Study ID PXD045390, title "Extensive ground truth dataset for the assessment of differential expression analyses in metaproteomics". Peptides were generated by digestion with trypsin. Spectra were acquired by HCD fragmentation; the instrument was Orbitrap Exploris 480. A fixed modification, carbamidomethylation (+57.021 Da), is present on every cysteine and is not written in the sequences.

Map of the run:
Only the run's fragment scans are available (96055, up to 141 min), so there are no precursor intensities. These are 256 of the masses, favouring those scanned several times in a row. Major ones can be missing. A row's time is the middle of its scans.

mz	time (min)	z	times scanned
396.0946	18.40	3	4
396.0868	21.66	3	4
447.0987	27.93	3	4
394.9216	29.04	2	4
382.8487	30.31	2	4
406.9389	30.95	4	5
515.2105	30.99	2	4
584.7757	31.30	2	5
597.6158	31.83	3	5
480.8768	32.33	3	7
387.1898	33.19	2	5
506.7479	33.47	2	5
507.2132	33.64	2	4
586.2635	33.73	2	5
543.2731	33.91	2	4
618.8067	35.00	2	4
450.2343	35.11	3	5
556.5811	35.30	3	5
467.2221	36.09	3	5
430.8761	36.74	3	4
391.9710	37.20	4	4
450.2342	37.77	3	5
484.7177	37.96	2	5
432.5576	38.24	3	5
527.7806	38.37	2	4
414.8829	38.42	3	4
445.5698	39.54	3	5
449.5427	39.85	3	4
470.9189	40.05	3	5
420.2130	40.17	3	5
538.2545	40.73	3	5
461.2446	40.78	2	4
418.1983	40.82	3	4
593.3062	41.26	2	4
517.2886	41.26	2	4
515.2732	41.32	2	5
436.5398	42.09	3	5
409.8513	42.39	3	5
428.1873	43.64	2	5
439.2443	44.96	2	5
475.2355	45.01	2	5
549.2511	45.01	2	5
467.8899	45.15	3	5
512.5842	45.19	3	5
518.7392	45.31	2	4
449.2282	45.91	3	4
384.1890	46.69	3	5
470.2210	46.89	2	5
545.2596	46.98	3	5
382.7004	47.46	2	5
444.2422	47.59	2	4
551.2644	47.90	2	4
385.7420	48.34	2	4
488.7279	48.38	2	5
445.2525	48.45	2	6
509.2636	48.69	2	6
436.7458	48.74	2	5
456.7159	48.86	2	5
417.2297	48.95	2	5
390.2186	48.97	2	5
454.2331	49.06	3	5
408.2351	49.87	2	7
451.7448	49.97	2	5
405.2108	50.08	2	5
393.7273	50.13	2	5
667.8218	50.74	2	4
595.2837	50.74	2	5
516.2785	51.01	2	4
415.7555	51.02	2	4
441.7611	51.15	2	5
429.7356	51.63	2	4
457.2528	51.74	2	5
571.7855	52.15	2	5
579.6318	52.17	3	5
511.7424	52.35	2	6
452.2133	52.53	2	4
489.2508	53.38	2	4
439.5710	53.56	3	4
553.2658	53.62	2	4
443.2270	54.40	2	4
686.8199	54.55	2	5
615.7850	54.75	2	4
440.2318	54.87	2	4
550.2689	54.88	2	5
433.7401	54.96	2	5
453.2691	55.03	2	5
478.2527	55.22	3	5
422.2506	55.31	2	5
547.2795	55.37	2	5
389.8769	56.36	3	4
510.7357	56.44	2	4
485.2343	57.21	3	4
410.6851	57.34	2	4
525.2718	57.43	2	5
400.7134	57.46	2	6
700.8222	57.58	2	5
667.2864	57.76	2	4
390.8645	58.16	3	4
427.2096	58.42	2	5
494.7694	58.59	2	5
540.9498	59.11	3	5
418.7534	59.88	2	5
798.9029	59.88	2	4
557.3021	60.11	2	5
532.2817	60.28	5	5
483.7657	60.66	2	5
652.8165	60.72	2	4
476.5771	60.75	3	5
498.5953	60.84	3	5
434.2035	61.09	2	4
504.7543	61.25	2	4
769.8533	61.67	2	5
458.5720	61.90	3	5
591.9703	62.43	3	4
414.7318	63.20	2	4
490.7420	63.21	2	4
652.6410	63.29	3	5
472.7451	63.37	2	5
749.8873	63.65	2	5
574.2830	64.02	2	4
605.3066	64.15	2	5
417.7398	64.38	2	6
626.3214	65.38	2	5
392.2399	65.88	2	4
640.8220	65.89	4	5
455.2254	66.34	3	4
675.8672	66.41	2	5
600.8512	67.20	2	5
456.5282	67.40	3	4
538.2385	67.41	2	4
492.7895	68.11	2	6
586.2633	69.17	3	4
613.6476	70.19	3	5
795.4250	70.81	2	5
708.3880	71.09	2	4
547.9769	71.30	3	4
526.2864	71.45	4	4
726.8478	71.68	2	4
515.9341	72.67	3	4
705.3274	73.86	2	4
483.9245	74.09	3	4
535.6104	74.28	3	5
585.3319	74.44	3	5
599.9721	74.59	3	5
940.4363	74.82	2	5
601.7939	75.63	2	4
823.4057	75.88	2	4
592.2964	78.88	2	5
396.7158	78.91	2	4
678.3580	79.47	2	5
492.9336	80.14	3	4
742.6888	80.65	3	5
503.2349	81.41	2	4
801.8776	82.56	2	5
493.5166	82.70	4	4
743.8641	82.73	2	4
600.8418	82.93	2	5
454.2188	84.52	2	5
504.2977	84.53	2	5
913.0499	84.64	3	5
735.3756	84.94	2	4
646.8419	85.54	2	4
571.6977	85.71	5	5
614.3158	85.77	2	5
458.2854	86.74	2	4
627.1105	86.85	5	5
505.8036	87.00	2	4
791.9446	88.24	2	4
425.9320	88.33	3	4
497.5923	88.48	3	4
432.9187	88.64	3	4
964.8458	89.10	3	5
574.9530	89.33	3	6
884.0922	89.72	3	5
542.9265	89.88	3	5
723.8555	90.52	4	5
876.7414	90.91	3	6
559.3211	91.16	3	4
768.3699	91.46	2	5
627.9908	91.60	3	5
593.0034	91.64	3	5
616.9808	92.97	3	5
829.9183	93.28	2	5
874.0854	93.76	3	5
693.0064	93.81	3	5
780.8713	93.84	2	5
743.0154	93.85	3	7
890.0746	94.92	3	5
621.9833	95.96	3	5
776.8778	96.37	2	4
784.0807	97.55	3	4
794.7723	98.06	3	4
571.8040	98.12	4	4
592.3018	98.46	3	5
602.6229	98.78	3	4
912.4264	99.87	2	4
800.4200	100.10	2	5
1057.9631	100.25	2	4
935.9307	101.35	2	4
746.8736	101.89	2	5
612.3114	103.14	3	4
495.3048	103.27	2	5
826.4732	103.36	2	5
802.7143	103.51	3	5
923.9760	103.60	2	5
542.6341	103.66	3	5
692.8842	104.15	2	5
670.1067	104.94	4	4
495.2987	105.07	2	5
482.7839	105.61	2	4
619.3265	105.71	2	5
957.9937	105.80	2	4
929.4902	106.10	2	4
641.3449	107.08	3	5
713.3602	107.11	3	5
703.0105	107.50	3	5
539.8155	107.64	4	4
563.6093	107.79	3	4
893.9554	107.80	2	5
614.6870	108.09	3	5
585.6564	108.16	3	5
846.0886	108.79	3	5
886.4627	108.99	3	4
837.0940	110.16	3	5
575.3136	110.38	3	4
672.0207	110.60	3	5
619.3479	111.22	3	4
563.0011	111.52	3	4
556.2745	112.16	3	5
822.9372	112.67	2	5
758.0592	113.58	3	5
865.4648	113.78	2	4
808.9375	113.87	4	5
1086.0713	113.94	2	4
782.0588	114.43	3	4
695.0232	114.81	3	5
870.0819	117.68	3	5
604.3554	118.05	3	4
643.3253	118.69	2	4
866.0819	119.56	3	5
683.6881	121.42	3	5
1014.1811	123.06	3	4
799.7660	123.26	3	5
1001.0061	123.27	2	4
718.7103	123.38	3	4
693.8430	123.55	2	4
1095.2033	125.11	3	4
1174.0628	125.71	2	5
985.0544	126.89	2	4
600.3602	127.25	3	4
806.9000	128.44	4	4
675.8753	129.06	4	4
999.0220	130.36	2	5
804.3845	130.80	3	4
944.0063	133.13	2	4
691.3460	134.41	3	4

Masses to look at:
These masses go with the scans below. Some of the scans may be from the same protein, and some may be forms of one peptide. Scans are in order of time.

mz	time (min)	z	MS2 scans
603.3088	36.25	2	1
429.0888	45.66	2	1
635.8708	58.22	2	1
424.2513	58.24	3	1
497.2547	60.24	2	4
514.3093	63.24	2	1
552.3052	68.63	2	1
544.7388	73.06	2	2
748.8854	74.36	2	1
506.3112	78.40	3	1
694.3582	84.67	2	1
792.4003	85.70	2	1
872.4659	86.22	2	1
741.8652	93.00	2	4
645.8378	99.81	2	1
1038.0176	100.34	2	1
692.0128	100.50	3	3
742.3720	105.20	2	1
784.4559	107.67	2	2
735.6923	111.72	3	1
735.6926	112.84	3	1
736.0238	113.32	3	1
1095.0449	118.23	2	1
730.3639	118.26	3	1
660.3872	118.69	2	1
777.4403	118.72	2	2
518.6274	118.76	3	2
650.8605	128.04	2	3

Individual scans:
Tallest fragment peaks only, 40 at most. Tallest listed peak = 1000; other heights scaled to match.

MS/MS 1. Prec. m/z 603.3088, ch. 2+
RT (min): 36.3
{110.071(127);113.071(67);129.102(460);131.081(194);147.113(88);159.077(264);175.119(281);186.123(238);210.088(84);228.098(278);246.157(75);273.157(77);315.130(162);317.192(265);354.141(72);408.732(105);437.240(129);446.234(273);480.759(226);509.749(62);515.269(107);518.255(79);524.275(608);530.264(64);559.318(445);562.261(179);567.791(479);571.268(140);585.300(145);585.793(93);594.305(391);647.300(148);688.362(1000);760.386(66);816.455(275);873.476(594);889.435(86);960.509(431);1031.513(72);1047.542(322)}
Sequence: M[+15.9949]SDIALIEAAR, 15% or M[+15.9949]ARGTGGLEAAR, 10%
Protein: a variant or close relative of MarR family transcriptional regulator (RL3217, Q1MEC2, Rhizobium johnstonii), if the peptide is right
Matched peaks, assuming the first: 175.119 -> y1+; 246.157 -> y2+; 317.192 -> y3+; 446.234 -> y4+; 559.318 -> y5+; 647.300 -> b6+; 760.386 -> b7+; 889.435 -> b8+; 1031.513 -> b10+; 594.305 -> p-H2O++

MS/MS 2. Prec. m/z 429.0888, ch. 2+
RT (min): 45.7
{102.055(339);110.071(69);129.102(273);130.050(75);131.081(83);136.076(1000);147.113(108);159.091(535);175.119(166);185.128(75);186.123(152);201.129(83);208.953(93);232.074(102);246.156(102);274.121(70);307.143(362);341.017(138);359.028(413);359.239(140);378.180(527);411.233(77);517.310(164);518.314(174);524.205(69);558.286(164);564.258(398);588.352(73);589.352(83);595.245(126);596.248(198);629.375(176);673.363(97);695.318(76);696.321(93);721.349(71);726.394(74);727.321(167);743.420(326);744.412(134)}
Sequence: unknown
Seems to contain ions of: GKGSVEYWACK (3+), giving 147.113 -> y1+; 186.123 -> b2+; 307.143 -> y2+; 378.180 -> y3+; 558.286 -> b6+; 564.258 -> y4+; 721.349 -> b7+; 727.321 -> y5+

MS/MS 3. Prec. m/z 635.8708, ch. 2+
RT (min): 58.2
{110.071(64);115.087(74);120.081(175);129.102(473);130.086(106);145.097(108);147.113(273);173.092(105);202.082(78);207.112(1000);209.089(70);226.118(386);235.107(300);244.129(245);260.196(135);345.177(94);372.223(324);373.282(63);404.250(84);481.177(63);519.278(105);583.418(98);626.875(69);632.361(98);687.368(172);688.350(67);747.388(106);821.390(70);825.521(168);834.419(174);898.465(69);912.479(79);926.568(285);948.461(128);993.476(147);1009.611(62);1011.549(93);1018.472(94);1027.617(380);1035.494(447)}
Sequence: DKTTGNAPILLK, 99%
Protein: Protease II (ptrB, Q1MJK3, Rhizobium johnstonii)
Matched peaks: 147.113 -> y1+; 260.196 -> y2+; 373.282 -> y3+; 583.418 -> y5+; 825.521 -> y8+; 926.568 -> y9+; 1027.617 -> y10+; 244.129 -> b2+; 345.177 -> b3+; 898.465 -> b9+; 1011.549 -> b10+; 129.102 -> y1-H2O+; 130.086 -> y1-NH3+; 1009.611 -> y10-H2O+; 226.118 -> b2-H2O+
Likely also present: SFSNSDIDASVK (2+), giving 235.107 -> b2+; 404.250 -> y4+; 519.278 -> y5+; 632.361 -> y6+; 747.388 -> y7+; 834.419 -> y8+; 948.461 -> y9+; 1035.494 -> y10+

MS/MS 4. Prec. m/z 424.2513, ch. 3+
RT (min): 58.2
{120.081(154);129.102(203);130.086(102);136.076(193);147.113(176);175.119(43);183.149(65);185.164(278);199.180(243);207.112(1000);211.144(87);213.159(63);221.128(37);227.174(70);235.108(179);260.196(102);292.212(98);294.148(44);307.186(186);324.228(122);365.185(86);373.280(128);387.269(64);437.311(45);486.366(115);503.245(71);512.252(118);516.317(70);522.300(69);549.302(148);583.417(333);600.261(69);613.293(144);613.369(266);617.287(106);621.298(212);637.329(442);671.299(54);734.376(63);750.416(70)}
The same neutral mass as scan 3, in a different charge state and at about the same time. The peaks in common include scan 3's y1+, y2+, y3+ and y5+.
Sequence: DKTTGNAPILLK, 99%
Protein: Protease II (ptrB, Q1MJK3, Rhizobium johnstonii)
Matched peaks: 147.113 -> y1+; 260.196 -> y2+; 373.280 -> y3+; 486.366 -> y4+; 583.417 -> y5+; 292.212 -> y5++; 503.245 -> b5+; 617.287 -> b6+; 129.102 -> y1-H2O+; 130.086 -> y1-NH3+; 600.261 -> b6-NH3+; 671.299 -> b7-NH3+; 324.228 -> internal PIL; 437.311 -> internal PILL

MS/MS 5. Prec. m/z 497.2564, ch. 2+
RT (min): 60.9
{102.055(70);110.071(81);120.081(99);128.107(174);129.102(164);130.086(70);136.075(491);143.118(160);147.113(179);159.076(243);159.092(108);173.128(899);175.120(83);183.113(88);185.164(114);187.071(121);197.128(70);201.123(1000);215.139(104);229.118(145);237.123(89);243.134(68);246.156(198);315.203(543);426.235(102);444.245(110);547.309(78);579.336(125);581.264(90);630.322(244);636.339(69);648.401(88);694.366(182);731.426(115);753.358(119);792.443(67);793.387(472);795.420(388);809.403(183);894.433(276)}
Sequence: VTYWEPAK, 99%
Protein: Protease II (ptrB, Q1MJK3, Rhizobium johnstonii)
Matched peaks: 147.113 -> y1+; 315.203 -> y3+; 444.245 -> y4+; 630.322 -> y5+; 793.387 -> y6+; 894.433 -> y7+; 201.123 -> b2+; 129.102 -> y1-H2O+; 130.086 -> y1-NH3+; 426.235 -> y4-H2O+; 183.113 -> b2-H2O+; 173.128 -> a2+; 102.055 -> immonium E; 136.075 -> immonium Y; 159.092 -> immonium W

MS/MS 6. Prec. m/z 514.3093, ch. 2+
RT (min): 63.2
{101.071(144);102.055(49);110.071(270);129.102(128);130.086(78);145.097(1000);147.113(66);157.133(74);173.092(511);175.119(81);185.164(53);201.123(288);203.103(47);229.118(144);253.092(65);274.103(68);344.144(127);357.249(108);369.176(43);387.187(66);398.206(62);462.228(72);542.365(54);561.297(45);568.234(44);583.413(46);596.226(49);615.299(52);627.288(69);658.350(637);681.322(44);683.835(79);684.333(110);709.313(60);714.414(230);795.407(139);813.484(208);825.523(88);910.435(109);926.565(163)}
Compared with scan 3, the neutral mass is about 243.12 Da lighter. Shared peaks include scan 3's y1+, y5+, y8+ and y9+.
Sequence: TTGNAPILLK, 90%
Protein: Protease II (ptrB, Q1MJK3, Rhizobium johnstonii)
Matched peaks: 147.113 -> y1+; 583.413 -> y5+; 825.523 -> y8+; 926.565 -> y9+; 203.103 -> b2+; 129.102 -> y1-H2O+; 130.086 -> y1-NH3+
Likely also present: TALDDIDHPVTGER (3+), giving 173.092 -> b2+; 175.119 -> y1+; 462.228 -> y4+; 561.297 -> y5+; 658.350 -> y6+; 795.407 -> y7+; 910.435 -> y8+

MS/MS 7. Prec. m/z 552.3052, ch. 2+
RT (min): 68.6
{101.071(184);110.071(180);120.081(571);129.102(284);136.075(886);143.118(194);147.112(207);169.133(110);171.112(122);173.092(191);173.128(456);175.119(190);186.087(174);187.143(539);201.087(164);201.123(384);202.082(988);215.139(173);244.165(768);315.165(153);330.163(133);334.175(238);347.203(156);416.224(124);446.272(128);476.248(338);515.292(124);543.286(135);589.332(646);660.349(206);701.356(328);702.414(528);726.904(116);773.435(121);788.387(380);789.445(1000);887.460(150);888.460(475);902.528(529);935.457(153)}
Sequence: SNLSLIETAR, 99%
Protein: MarR family transcriptional regulator (RL3217, Q1MEC2, Rhizobium johnstonii)
Matched peaks: 175.119 -> y1+; 347.203 -> y3+; 476.248 -> y4+; 589.332 -> y5+; 702.414 -> y6+; 789.445 -> y7+; 902.528 -> y8+; 202.082 -> b2+; 315.165 -> b3+
Likely also present: GLFSGEVGSPR (2+), giving 171.112 -> b2+; 416.224 -> y4+; 515.292 -> y5+; 701.356 -> y7+; 788.387 -> y8+; 935.457 -> y9+

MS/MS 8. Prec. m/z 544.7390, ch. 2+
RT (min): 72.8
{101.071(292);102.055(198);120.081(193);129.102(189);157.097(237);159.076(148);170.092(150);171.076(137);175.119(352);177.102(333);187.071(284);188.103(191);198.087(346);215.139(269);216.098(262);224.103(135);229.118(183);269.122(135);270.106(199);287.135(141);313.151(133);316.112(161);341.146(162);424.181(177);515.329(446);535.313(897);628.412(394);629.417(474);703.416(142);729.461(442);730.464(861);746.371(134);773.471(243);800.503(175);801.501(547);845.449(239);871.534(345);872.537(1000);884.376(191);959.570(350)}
Sequence: GFSWYEDGK, 60%
Protein: Protease II (ptrB, Q1MJK3, Rhizobium johnstonii), if the peptide is right
Matched peaks: 884.376 -> y7+; 129.102 -> y1-H2O+; 177.102 -> a2+; 102.055 -> immonium E; 120.081 -> immonium F

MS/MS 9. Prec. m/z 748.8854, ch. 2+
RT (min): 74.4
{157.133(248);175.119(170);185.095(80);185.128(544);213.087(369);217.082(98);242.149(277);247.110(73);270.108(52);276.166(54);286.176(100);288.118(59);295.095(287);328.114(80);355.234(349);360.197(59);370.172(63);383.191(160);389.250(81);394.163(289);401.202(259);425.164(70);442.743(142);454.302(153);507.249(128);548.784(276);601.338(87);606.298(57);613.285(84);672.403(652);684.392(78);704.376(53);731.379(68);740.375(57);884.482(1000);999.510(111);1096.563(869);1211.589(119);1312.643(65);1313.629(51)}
Sequence: LATDPDPDPSVITR, 99%
Protein: GntR family transcriptional regulatory protein (pRL120239, Q1M4M0, Rhizobium johnstonii)
Matched peaks: 175.119 -> y1+; 276.166 -> y2+; 389.250 -> y3+; 672.403 -> y6+; 884.482 -> y8+; 442.743 -> y8++; 999.510 -> y9+; 1096.563 -> y10+; 548.784 -> y10++; 1211.589 -> y11+; 606.298 -> y11++; 1312.643 -> y12+; 185.128 -> b2+; 286.176 -> b3+; 401.202 -> b4+; 613.285 -> b6+; 383.191 -> b4-H2O+; 157.133 -> a2+; 740.375 -> p-NH3++; 213.087 -> internal DP; 217.082 -> internal TD; 270.108 -> internal ATD-H2O; 288.118 -> internal ATD; 328.114 -> internal DPD; 425.164 -> internal DPDP

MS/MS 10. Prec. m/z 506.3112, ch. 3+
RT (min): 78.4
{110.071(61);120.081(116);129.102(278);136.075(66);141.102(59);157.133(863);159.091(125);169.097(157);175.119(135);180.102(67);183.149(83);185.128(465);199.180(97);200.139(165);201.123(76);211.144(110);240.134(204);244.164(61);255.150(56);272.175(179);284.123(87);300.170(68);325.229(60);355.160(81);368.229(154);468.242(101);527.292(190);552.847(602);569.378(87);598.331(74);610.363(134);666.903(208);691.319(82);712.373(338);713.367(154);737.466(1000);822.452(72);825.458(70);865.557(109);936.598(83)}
Sequence: ALLDPAAKPAPAIIR, 99%
Protein: MarR family transcriptional regulator (RL3217, Q1MEC2, Rhizobium johnstonii)
Matched peaks: 175.119 -> y1+; 569.378 -> y5+; 737.466 -> y7+; 865.557 -> y8+; 936.598 -> y9+; 552.847 -> y11++; 610.363 -> y12++; 666.903 -> y13++; 185.128 -> b2+; 157.133 -> a2+; 141.102 -> internal PA-CO; 169.097 -> internal PA; 200.139 -> internal AK; 240.134 -> internal PAA; 284.123 -> internal DPA; 355.160 -> internal DPAA; 368.229 -> internal PAAK

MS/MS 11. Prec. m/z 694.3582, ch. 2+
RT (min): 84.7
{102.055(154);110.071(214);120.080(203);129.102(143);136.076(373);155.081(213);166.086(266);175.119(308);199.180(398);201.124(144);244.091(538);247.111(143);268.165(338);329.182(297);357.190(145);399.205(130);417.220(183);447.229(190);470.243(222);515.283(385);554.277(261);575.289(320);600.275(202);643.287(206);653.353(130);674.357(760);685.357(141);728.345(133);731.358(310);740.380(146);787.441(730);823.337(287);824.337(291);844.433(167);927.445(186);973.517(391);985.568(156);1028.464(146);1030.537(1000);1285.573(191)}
Sequence: AGDIGWIVQSQGR with an M+1 precursor, 99%
Protein: MarR family transcriptional regulator (RL3217, Q1MEC2, Rhizobium johnstonii)
Matched peaks: 175.119 -> y1+; 447.229 -> y4+; 575.289 -> y5+; 674.357 -> y6+; 787.441 -> y7+; 973.517 -> y8+; 1030.537 -> y9+; 244.091 -> b3+; 600.275 -> b6+; 357.190 -> internal IGW

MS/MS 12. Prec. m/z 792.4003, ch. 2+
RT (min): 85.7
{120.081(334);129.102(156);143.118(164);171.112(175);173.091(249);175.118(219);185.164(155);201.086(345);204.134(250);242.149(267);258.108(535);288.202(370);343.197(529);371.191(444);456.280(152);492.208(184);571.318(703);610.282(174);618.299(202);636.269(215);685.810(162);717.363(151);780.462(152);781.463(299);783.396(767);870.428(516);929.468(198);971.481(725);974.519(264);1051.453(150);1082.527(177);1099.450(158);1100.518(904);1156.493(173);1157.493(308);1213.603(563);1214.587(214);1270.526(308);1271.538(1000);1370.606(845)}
Sequence: AEGLIETSPDPADLR, 99%
Protein: MarR family transcriptional regulator (RL3217, Q1MEC2, Rhizobium johnstonii)
Matched peaks: 175.118 -> y1+; 288.202 -> y2+; 571.318 -> y5+; 783.396 -> y7+; 870.428 -> y8+; 971.481 -> y9+; 1100.518 -> y10+; 1213.603 -> y11+; 201.086 -> b2+; 258.108 -> b3+; 371.191 -> b4+; 173.091 -> a2+; 343.197 -> a4+; 143.118 -> internal GL-CO; 171.112 -> internal GL

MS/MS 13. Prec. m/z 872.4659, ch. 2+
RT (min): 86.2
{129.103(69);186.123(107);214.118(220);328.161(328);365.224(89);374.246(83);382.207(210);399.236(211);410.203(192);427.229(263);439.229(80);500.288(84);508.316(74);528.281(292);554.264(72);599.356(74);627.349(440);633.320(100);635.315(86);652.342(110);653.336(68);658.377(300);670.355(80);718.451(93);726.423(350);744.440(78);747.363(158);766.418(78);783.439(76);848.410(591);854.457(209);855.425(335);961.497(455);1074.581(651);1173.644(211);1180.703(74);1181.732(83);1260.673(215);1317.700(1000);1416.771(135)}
Sequence: GGVNVGSVLITNSGDGVAK, 99%
Protein: MarR family transcriptional regulator (RL3217, Q1MEC2, Rhizobium johnstonii)
Matched peaks: 374.246 -> y4+; 633.320 -> y7+; 747.363 -> y8+; 848.410 -> y9+; 961.497 -> y10+; 1074.581 -> y11+; 1173.644 -> y12+; 1260.673 -> y13+; 1317.700 -> y14+; 1416.771 -> y15+; 214.118 -> b3+; 328.161 -> b4+; 427.229 -> b5+; 670.355 -> b8+; 783.439 -> b9+; 129.103 -> y1-H2O+; 528.281 -> y6-H2O+; 410.203 -> b5-NH3+; 554.264 -> b7-NH3+; 652.342 -> b8-H2O+; 766.418 -> b9-NH3+; 186.123 -> a3+; 399.236 -> a5+

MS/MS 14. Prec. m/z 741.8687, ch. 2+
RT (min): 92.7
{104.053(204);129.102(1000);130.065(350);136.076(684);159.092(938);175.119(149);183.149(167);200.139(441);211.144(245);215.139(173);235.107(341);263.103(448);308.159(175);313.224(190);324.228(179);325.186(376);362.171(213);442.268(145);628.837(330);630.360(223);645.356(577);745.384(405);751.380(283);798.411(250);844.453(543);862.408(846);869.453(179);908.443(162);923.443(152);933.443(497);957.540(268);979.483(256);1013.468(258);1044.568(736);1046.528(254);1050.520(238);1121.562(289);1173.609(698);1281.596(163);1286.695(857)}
Sequence: DFVAAADYLNQQK, 98%
Protein: Protease II (ptrB, Q1MJK3, Rhizobium johnstonii)
Matched peaks: 630.360 -> y5+; 908.443 -> y7+; 979.483 -> y8+; 1050.520 -> y9+; 1121.562 -> y10+; 263.103 -> b2+; 362.171 -> b3+; 129.102 -> y1-H2O+; 235.107 -> a2+; 136.076 -> immonium Y
Likely also present: NPIPPTMWSYNDAVVDDKYDPDASKK (4+), giving 325.186 -> b3+; 645.356 -> y6+; 751.380 -> b7+; 923.443 -> y8+; 1281.596 -> y11+

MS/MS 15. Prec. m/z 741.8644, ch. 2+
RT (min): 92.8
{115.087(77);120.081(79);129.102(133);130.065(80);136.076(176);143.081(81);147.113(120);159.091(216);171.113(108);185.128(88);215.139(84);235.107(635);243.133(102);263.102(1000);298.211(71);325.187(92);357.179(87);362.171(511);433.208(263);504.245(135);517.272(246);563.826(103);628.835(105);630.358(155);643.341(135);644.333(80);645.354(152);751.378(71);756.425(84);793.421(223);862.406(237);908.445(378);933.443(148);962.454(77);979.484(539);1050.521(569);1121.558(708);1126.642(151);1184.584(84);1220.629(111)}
Same precursor as scan 14 and at about the same time. Recurring here: that scan's b2+, b3+, y5+, y7+, y8+, y9+ and y10+.
Sequence: DFVAAADYLNQQK, 99%
Protein: Protease II (ptrB, Q1MJK3, Rhizobium johnstonii)
Matched peaks: 147.113 -> y1+; 517.272 -> y4+; 630.358 -> y5+; 793.421 -> y6+; 908.445 -> y7+; 979.484 -> y8+; 1050.521 -> y9+; 1121.558 -> y10+; 1220.629 -> y11+; 263.102 -> b2+; 362.171 -> b3+; 433.208 -> b4+; 504.245 -> b5+; 129.102 -> y1-H2O+; 962.454 -> y8-NH3+; 235.107 -> a2+; 115.087 -> internal AA-CO; 143.081 -> internal AA; 171.113 -> internal VA; 120.081 -> immonium F; 136.076 -> immonium Y

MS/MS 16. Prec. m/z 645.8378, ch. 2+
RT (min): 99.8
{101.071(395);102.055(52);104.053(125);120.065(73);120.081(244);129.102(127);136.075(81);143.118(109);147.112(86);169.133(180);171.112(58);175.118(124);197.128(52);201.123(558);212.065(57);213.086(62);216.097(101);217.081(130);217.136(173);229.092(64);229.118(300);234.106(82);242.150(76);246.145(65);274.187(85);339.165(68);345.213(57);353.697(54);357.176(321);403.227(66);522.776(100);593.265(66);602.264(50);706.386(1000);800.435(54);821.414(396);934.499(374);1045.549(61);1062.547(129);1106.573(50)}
Sequence: DLQLDPAYLSR, 99%
Protein: MarR family transcriptional regulator (RL3217, Q1MEC2, Rhizobium johnstonii)
Matched peaks: 175.118 -> y1+; 706.386 -> y6+; 353.697 -> y6++; 821.414 -> y7+; 934.499 -> y8+; 1062.547 -> y9+; 229.118 -> b2+; 357.176 -> b3+; 522.776 -> y9-H2O++; 339.165 -> b3-H2O+; 201.123 -> a2+; 213.086 -> internal DP; 242.150 -> internal LQ; 101.071 -> immonium Q; 136.075 -> immonium Y

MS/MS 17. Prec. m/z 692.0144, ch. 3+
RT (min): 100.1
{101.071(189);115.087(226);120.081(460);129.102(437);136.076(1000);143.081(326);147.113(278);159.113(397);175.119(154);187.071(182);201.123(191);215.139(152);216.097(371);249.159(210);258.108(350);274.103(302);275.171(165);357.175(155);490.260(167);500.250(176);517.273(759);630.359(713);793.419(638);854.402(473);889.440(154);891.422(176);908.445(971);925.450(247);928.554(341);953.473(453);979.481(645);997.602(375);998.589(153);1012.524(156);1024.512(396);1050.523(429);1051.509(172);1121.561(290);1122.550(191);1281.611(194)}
Against scan 14, the neutral mass is about 591.30 Da heavier. The peaks in common include scan 14's y5+, y7+, y8+, y9+ and y10+. Moved by the same mass: that scan's b2+ to 854.402 (b7+ here), b3+ to 953.473 (b8+ here).
Sequence: TNTFKDFVAAADYLNQQK, 99%
Protein: Protease II (ptrB, Q1MJK3, Rhizobium johnstonii)
Matched peaks: 147.113 -> y1+; 275.171 -> y2+; 517.273 -> y4+; 630.359 -> y5+; 793.419 -> y6+; 908.445 -> y7+; 979.481 -> y8+; 1050.523 -> y9+; 1121.561 -> y10+; 216.097 -> b2+; 854.402 -> b7+; 953.473 -> b8+; 1024.512 -> b9+; 1281.611 -> b12+; 129.102 -> y1-H2O+; 500.250 -> y4-NH3+; 891.422 -> y7-NH3+; 115.087 -> internal AA-CO; 143.081 -> internal AA; 187.071 -> internal AD; 258.108 -> internal AAD; 101.071 -> immonium Q; 120.081 -> immonium F; 136.076 -> immonium Y

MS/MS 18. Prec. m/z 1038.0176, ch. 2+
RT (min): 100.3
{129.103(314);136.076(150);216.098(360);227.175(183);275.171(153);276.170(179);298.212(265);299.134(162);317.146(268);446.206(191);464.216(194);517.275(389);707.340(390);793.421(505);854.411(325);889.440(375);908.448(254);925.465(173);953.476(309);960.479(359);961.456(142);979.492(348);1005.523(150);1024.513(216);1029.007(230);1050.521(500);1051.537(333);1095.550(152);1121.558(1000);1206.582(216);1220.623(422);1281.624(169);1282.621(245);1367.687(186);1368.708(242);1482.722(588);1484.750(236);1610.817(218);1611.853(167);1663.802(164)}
Sequence: TNTFKDFVAAADYLNQQK with an M+1 precursor, 99%
Protein: Protease II (ptrB, Q1MJK3, Rhizobium johnstonii)
Matched peaks: 275.171 -> y2+; 517.275 -> y4+; 793.421 -> y6+; 908.448 -> y7+; 979.492 -> y8+; 1050.521 -> y9+; 1121.558 -> y10+; 1220.623 -> y11+; 1367.687 -> y12+; 1482.722 -> y13+; 1610.817 -> y14+; 216.098 -> b2+; 317.146 -> b3+; 464.216 -> b4+; 707.340 -> b6+; 854.411 -> b7+; 953.476 -> b8+; 1024.513 -> b9+; 1095.550 -> b10+; 1281.624 -> b12+; 129.103 -> y1-H2O+; 299.134 -> b3-H2O+; 446.206 -> b4-H2O+; 1029.007 -> p-NH3++; 276.170 -> internal FK; 136.076 -> immonium Y; 1282.621 -> b12+ isotope

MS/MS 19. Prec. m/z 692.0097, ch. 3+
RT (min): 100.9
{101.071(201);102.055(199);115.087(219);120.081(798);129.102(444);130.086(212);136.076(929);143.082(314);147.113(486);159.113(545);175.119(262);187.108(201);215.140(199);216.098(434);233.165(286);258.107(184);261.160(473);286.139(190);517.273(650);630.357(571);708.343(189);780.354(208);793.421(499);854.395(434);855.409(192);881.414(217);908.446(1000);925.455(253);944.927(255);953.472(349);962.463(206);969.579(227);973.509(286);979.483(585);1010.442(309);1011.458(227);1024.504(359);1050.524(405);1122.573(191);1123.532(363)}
The same precursor as scan 17. Shared peaks include that scan's b9+, y1+, y4+, y5+, y6+, y7+, y8+ and y9+.
Sequence: TNTFKDFVAAADYLNQQK, 99%
Protein: Protease II (ptrB, Q1MJK3, Rhizobium johnstonii)
Matched peaks: 147.113 -> y1+; 517.273 -> y4+; 630.357 -> y5+; 793.421 -> y6+; 908.446 -> y7+; 979.483 -> y8+; 1050.524 -> y9+; 216.098 -> b2+; 953.472 -> b8+; 1024.504 -> b9+; 129.102 -> y1-H2O+; 130.086 -> y1-NH3+; 962.463 -> y8-NH3+; 115.087 -> internal AA-CO; 143.082 -> internal AA; 258.107 -> internal AAD; 101.071 -> immonium Q; 120.081 -> immonium F; 136.076 -> immonium Y

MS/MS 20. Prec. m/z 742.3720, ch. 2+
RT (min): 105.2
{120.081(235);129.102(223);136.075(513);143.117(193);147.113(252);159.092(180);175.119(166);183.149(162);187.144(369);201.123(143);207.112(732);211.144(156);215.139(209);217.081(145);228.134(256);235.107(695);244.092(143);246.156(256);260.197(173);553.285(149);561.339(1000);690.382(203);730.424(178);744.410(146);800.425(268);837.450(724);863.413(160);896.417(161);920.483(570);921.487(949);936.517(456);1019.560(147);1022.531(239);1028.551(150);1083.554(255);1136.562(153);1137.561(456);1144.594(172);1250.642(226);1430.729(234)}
Sequence: AYLDTPFTLTDAR, 90%
Protein: MarR family transcriptional regulator (RL3217, Q1MEC2, Rhizobium johnstonii)
Matched peaks: 175.119 -> y1+; 246.156 -> y2+; 920.483 -> y8+; 1136.562 -> y10+; 235.107 -> b2+; 207.112 -> a2+; 120.081 -> immonium F; 136.075 -> immonium Y
Likely also present: GTDGAM[+15.9949]VFEPGFLK (2+), giving 147.113 -> y1+; 260.197 -> y2+; 561.339 -> y5+; 690.382 -> y6+; 837.450 -> y7+; 936.517 -> y8+; 1083.554 -> y9+

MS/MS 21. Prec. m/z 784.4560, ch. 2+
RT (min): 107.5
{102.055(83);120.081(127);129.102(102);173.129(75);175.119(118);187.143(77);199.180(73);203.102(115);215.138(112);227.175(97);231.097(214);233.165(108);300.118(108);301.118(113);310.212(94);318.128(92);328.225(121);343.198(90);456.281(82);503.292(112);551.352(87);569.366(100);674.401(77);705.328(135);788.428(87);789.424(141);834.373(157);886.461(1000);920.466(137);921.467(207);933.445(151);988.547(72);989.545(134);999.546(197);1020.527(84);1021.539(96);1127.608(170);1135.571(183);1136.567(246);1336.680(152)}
Sequence: IITIQLPPDTTLSR, 99%
Protein: GntR family transcriptional regulatory protein (pRL120239, Q1M4M0, Rhizobium johnstonii)
Matched peaks: 175.119 -> y1+; 886.461 -> y8+; 999.546 -> y9+; 1127.608 -> y10+; 227.175 -> b2+; 328.225 -> b3+; 569.366 -> b5+; 310.212 -> b3-H2O+; 551.352 -> b5-H2O+; 199.180 -> a2+; 300.118 -> internal DTT-H2O; 318.128 -> internal DTT; 343.198 -> internal TIQ; 456.281 -> internal ITIQ

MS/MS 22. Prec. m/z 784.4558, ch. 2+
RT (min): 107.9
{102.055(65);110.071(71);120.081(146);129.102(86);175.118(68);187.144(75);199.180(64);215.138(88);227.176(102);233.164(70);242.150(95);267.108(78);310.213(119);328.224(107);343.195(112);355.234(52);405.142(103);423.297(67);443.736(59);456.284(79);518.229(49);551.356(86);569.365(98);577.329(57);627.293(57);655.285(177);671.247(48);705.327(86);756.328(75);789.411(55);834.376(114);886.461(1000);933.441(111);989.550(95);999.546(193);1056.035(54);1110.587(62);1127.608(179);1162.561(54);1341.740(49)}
The same precursor as scan 21 and at about the same time. Recurring here: that scan's b2+, b3+, b5+, y1+, y8+, y9+ and y10+.
Sequence: IITIQLPPDTTLSR, 99%
Protein: GntR family transcriptional regulatory protein (pRL120239, Q1M4M0, Rhizobium johnstonii)
Matched peaks: 175.118 -> y1+; 577.329 -> y5+; 789.411 -> y7+; 886.461 -> y8+; 443.736 -> y8++; 999.546 -> y9+; 1127.608 -> y10+; 1341.740 -> y12+; 227.176 -> b2+; 328.224 -> b3+; 569.365 -> b5+; 1110.587 -> y10-NH3+; 310.213 -> b3-H2O+; 423.297 -> b4-H2O+; 551.356 -> b5-H2O+; 199.180 -> a2+; 187.144 -> internal IT-CO; 215.138 -> internal IT; 242.150 -> internal IQ; 343.195 -> internal TIQ; 355.234 -> internal IQL; 456.284 -> internal ITIQ

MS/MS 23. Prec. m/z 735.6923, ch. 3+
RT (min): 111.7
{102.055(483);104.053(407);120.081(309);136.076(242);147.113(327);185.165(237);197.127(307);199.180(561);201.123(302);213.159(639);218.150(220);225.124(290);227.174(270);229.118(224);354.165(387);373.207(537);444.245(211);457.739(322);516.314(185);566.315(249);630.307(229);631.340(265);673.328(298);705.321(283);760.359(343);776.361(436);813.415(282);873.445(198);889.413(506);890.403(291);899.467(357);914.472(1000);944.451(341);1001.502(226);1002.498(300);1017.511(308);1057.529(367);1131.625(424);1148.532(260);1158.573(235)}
Sequence: IIAEGGSAGGMLM[+15.9949]GAIANMAPEK, 50% or IIAEGGSAGGMLMGAIANM[+15.9949]APEK, 40%
Protein: Protease II (ptrB, Q1MJK3, Rhizobium johnstonii)
Matched peaks, assuming the first: 147.113 -> y1+; 373.207 -> y3+; 444.245 -> y4+; 760.359 -> y7+; 873.445 -> y8+; 1001.502 -> y10+; 1148.532 -> y11+; 227.174 -> b2+; 813.415 -> b10+; 944.451 -> b11+; 1057.529 -> b12+; 199.180 -> a2+; 102.055 -> immonium E; 104.053 -> immonium M

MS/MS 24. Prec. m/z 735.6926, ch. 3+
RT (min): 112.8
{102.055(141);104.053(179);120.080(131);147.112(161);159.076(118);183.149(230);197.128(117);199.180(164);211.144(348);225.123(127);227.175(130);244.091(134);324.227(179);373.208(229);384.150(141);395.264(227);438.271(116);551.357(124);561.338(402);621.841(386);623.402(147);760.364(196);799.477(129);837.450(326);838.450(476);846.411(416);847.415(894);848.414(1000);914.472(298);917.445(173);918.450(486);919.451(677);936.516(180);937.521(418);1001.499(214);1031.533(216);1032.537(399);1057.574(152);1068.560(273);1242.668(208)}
Sequence: IIAEGGSAGGMLM[+15.9949]GAIANMAPEK, 40% or IIAEGGSAGGM[+15.9949]LMGAIANMAPEK, 15%
Protein: Protease II (ptrB, Q1MJK3, Rhizobium johnstonii), if the peptide is right
Matched peaks, assuming the first: 147.112 -> y1+; 373.208 -> y3+; 760.364 -> y7+; 1001.499 -> y10+; 227.175 -> b2+; 199.180 -> a2+; 102.055 -> immonium E; 104.053 -> immonium M
Likely also present: GGLPLLAPMSEVAGR (2+), giving 438.271 -> b5+; 551.357 -> b6+; 846.411 -> y8+; 917.445 -> y9+; 937.521 -> b10+

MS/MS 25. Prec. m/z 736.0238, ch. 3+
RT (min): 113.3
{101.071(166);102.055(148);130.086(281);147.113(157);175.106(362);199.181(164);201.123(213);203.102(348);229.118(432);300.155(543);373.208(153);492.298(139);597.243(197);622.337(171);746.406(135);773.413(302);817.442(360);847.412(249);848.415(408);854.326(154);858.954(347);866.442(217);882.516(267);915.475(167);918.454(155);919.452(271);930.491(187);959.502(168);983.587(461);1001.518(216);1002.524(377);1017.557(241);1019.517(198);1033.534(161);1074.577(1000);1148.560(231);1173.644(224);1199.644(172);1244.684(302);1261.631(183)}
Sequence: IIAEGGSAGGMLM[+15.9949]GAIANMAPEK with an M+1 precursor, 55%
Protein: Protease II (ptrB, Q1MJK3, Rhizobium johnstonii), if the peptide is right
Matched peaks: 147.113 -> y1+; 373.208 -> y3+; 1001.518 -> y10+; 1148.560 -> y11+; 1261.631 -> y12+; 130.086 -> y1-NH3+; 199.181 -> a2+; 102.055 -> immonium E; 1002.524 -> y10+ isotope

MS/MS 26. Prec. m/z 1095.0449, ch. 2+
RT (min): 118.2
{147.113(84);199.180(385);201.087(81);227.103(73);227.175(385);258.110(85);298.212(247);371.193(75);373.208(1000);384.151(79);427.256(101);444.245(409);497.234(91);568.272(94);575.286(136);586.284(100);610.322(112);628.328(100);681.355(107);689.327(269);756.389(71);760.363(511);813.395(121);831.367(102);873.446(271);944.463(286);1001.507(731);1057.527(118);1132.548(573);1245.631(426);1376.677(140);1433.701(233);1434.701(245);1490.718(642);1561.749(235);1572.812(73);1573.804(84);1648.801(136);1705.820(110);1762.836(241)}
Sequence: IIAEGGSAGGMLMGAIANMAPEK, 99%
Protein: Protease II (ptrB, Q1MJK3, Rhizobium johnstonii)
Matched peaks: 147.113 -> y1+; 373.208 -> y3+; 444.245 -> y4+; 575.286 -> y5+; 689.327 -> y6+; 760.363 -> y7+; 873.446 -> y8+; 1001.507 -> y10+; 1132.548 -> y11+; 1245.631 -> y12+; 1376.677 -> y13+; 1433.701 -> y14+; 1490.718 -> y15+; 1561.749 -> y16+; 1648.801 -> y17+; 1705.820 -> y18+; 1762.836 -> y19+; 227.175 -> b2+; 298.212 -> b3+; 427.256 -> b4+; 628.328 -> b7+; 756.389 -> b9+; 944.463 -> b11+; 1057.527 -> b12+; 610.322 -> b7-H2O+; 681.355 -> b8-H2O+; 199.180 -> a2+; 201.087 -> internal AE; 227.103 -> internal PE; 258.110 -> internal AEG; 371.193 -> internal IAEG; 1434.701 -> y14+ isotope

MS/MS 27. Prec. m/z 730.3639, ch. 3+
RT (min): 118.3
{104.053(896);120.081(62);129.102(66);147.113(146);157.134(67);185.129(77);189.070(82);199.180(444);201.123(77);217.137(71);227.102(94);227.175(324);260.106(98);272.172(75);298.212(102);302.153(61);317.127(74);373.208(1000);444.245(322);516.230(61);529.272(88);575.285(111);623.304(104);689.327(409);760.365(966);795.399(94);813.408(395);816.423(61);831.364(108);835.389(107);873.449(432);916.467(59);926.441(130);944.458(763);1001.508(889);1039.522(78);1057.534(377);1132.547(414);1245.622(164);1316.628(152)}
The same neutral mass as scan 26, in a different charge state and at about the same time. The peaks in common include scan 26's y4+, y5+, y6+, y7+, y8+, y10+, y11+ and y12+.
Sequence: IIAEGGSAGGMLMGAIANMAPEK, 99%
Protein: Protease II (ptrB, Q1MJK3, Rhizobium johnstonii)
Matched peaks: 147.113 -> y1+; 373.208 -> y3+; 444.245 -> y4+; 575.285 -> y5+; 689.327 -> y6+; 760.365 -> y7+; 873.449 -> y8+; 1001.508 -> y10+; 1132.547 -> y11+; 1245.622 -> y12+; 227.175 -> b2+; 298.212 -> b3+; 813.408 -> b10+; 944.458 -> b11+; 1057.534 -> b12+; 1316.628 -> b15+; 129.102 -> y1-H2O+; 795.399 -> b10-H2O+; 926.441 -> b11-H2O+; 1039.522 -> b12-H2O+; 199.180 -> a2+; 157.134 -> internal IA-CO; 185.129 -> internal IA; 189.070 -> internal GM; 227.102 -> internal PE; 260.106 -> internal MGA; 302.153 -> internal GML; 317.127 -> internal ANM; 104.053 -> immonium M

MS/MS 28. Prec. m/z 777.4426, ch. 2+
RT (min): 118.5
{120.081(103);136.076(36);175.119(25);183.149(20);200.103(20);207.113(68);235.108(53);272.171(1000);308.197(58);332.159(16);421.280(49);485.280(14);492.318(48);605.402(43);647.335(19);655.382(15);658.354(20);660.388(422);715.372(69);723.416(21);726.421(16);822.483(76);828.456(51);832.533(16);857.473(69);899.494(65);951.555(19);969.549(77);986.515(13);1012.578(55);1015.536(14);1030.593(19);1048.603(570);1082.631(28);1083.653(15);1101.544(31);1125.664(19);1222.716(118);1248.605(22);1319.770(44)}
Sequence: AYPPILALGGLTDPR, 99%
Protein: Protease II (ptrB, Q1MJK3, Rhizobium johnstonii)
Matched peaks: 175.119 -> y1+; 272.171 -> y2+; 658.354 -> y6+; 715.372 -> y7+; 828.456 -> y8+; 899.494 -> y9+; 1012.578 -> y10+; 1125.664 -> y11+; 1222.716 -> y12+; 1319.770 -> y13+; 660.388 -> y13++; 235.108 -> b2+; 332.159 -> b3+; 655.382 -> b6+; 726.421 -> b7+; 207.113 -> a2+; 308.197 -> internal PPI; 421.280 -> internal PPIL; 492.318 -> internal PPILA; 605.402 -> internal PPILAL; 136.076 -> immonium Y

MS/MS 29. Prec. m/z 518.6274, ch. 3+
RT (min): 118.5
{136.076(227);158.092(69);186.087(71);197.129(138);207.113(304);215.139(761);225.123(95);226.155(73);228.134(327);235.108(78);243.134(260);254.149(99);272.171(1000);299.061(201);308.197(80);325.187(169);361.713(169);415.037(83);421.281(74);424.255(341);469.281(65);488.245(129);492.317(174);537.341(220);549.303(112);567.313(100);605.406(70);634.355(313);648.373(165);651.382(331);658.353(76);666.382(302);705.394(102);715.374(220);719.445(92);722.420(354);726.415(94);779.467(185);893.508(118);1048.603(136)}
Same neutral mass as scan 28, in a different charge state and at about the same time. Recurring here: that scan's b2+, b7+, y2+, y6+ and y7+.
Sequence: AYPPILALGGLTDPR, 90%
Protein: Protease II (ptrB, Q1MJK3, Rhizobium johnstonii)
Matched peaks: 272.171 -> y2+; 488.245 -> y4+; 658.353 -> y6+; 715.374 -> y7+; 235.108 -> b2+; 726.415 -> b7+; 158.092 -> y1-NH3+; 651.382 -> y13-H2O++; 207.113 -> a2+; 228.134 -> internal LGG; 308.197 -> internal PPI; 421.281 -> internal PPIL; 492.317 -> internal PPILA; 605.406 -> internal PPILAL; 136.076 -> immonium Y

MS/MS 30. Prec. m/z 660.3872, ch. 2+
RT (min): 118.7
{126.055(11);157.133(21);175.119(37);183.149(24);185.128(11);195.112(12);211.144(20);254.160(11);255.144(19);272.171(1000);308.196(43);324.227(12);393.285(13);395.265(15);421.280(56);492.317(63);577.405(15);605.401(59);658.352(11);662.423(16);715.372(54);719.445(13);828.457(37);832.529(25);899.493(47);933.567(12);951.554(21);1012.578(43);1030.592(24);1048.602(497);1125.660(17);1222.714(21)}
Relative to scan 29, the neutral mass is about 234.10 Da lighter. Recurring here: that scan's y2+, y6+ and y7+. Moved by the same mass: that scan's b7+ to 492.317 (b5+ here).
Sequence: PPILALGGLTDPR, 99%
Protein: Protease II (ptrB, Q1MJK3, Rhizobium johnstonii)
Matched peaks: 175.119 -> y1+; 272.171 -> y2+; 658.352 -> y6+; 715.372 -> y7+; 828.457 -> y8+; 899.493 -> y9+; 1012.578 -> y10+; 1125.660 -> y11+; 1222.714 -> y12+; 195.112 -> b2+; 308.196 -> b3+; 421.280 -> b4+; 492.317 -> b5+; 605.401 -> b6+; 662.423 -> b7+; 719.445 -> b8+; 832.529 -> b9+; 933.567 -> b10+; 1048.602 -> b11+; 254.160 -> y2-H2O+; 255.144 -> y2-NH3+; 1030.592 -> b11-H2O+; 393.285 -> a4+; 577.405 -> a6+; 157.133 -> internal LA-CO; 183.149 -> internal PI-CO; 185.128 -> internal LA; 211.144 -> internal PI; 324.227 -> internal PIL; 395.265 -> internal PILA

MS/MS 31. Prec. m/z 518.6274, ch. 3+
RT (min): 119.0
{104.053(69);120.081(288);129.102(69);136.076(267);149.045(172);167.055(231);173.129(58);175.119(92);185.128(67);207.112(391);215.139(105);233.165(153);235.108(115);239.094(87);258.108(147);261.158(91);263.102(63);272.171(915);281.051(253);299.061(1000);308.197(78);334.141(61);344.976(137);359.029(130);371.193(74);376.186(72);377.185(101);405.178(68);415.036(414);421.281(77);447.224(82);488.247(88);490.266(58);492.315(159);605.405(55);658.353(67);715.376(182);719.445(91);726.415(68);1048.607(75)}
The same precursor as scan 29 and at about the same time. Shared peaks include that scan's b2+, b7+, y2+, y4+, y6+ and y7+.
Sequence: AYPPILALGGLTDPR, 99%
Protein: Protease II (ptrB, Q1MJK3, Rhizobium johnstonii)
Matched peaks: 175.119 -> y1+; 272.171 -> y2+; 488.247 -> y4+; 658.353 -> y6+; 715.376 -> y7+; 235.108 -> b2+; 726.415 -> b7+; 207.112 -> a2+; 308.197 -> internal PPI; 421.281 -> internal PPIL; 492.315 -> internal PPILA; 605.405 -> internal PPILAL; 136.076 -> immonium Y

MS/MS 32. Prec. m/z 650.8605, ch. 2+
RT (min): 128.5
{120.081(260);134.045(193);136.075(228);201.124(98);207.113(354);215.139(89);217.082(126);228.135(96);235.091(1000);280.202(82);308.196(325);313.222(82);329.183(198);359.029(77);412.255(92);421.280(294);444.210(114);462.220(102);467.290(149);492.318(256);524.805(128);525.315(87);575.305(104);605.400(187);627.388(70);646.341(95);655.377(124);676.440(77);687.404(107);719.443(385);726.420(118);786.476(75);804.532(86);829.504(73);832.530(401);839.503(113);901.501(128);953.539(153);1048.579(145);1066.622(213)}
Relative to scan 29, this peptide measures about 253.15 Da lighter. The peaks in common include scan 29's b7+. Shifted by that mass: scan 29's y4+ to 235.091 (y2+ here), y7+ to 462.220 (y5+ here).
Sequence: AYPPILALGGLTD, 99%
Protein: Protease II (ptrB, Q1MJK3, Rhizobium johnstonii)
Matched peaks: 134.045 -> y1+; 235.091 -> y2+; 462.220 -> y5+; 575.305 -> y6+; 646.341 -> y7+; 655.377 -> b6+; 726.420 -> b7+; 839.503 -> b8+; 953.539 -> b10+; 1066.622 -> b11+; 217.082 -> y2-H2O+; 444.210 -> y5-H2O+; 207.113 -> a2+; 627.388 -> a6+; 215.139 -> internal LT; 228.135 -> internal LGG; 308.196 -> internal PPI; 329.183 -> internal GGLT; 421.280 -> internal PPIL; 492.318 -> internal PPILA; 605.400 -> internal PPILAL; 136.075 -> immonium Y

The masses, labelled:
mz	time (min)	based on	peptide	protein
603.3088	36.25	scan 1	M[+15.9949]SDIALIEAAR (only a guess)	a variant or close relative of MarR family transcriptional regulator (Q1MEC2), if the peptide is right
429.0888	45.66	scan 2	unknown	-
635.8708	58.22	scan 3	DKTTGNAPILLK	ptrB
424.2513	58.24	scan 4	DKTTGNAPILLK	ptrB
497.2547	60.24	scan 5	VTYWEPAK	ptrB
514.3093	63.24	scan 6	TTGNAPILLK	ptrB
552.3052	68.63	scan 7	SNLSLIETAR	MarR family transcriptional regulator (Q1MEC2)
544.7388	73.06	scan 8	GFSWYEDGK (uncertain)	ptrB, if the peptide is right
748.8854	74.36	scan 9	LATDPDPDPSVITR	GntR family transcriptional regulatory protein (Q1M4M0)
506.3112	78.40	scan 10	ALLDPAAKPAPAIIR	MarR family transcriptional regulator (Q1MEC2)
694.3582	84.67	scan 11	AGDIGWIVQSQGR with an M+1 precursor	MarR family transcriptional regulator (Q1MEC2)
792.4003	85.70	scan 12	AEGLIETSPDPADLR	MarR family transcriptional regulator (Q1MEC2)
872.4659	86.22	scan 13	GGVNVGSVLITNSGDGVAK	MarR family transcriptional regulator (Q1MEC2)
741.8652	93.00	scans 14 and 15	DFVAAADYLNQQK	ptrB
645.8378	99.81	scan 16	DLQLDPAYLSR	MarR family transcriptional regulator (Q1MEC2)
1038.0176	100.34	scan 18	TNTFKDFVAAADYLNQQK with an M+1 precursor	ptrB
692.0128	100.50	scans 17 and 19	TNTFKDFVAAADYLNQQK	ptrB
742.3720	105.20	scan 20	AYLDTPFTLTDAR	MarR family transcriptional regulator (Q1MEC2)
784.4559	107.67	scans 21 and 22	IITIQLPPDTTLSR	GntR family transcriptional regulatory protein (Q1M4M0)
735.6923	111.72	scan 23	IIAEGGSAGGMLM[+15.9949]GAIANMAPEK (site uncertain)	ptrB
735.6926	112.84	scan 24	IIAEGGSAGGMLM[+15.9949]GAIANMAPEK (only a guess)	ptrB, if the peptide is right
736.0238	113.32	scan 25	IIAEGGSAGGMLM[+15.9949]GAIANMAPEK with an M+1 precursor (uncertain)	ptrB, if the peptide is right
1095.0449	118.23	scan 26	IIAEGGSAGGMLMGAIANMAPEK	ptrB
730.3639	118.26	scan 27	IIAEGGSAGGMLMGAIANMAPEK	ptrB
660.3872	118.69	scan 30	PPILALGGLTDPR	ptrB
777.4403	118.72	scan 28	AYPPILALGGLTDPR	ptrB
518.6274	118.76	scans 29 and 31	AYPPILALGGLTDPR	ptrB
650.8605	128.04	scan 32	AYPPILALGGLTD	ptrB

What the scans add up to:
- Scans 3, 4, 5, 6, 14, 15, 17, 18, 19, 23, 26, 27, 28, 29, 30, 31 and 32: 9 peptides of Protease II (ptrB, Q1MJK3, Rhizobium johnstonii). These scans cover residues 524-541, 548-570, 628-650 and 657-668 of its 702 residues. Scans 8, 24 and 25 may belong here too.
- Scans 7, 10, 11, 12, 13, 16 and 20: 7 peptides of MarR family transcriptional regulator (RL3217, Q1MEC2, Rhizobium johnstonii). These scans cover residues 20-29, 45-57, 76-86, 93-107, 156-170, 174-186 and 226-244 of its 323 residues. Scan 1 may belong here too.
- Scans 9, 21 and 22: 2 peptides of GntR family transcriptional regulatory protein (pRL120239, Q1M4M0, Rhizobium johnstonii). These scans cover residues 35-48 and 111-124 of its 239 residues.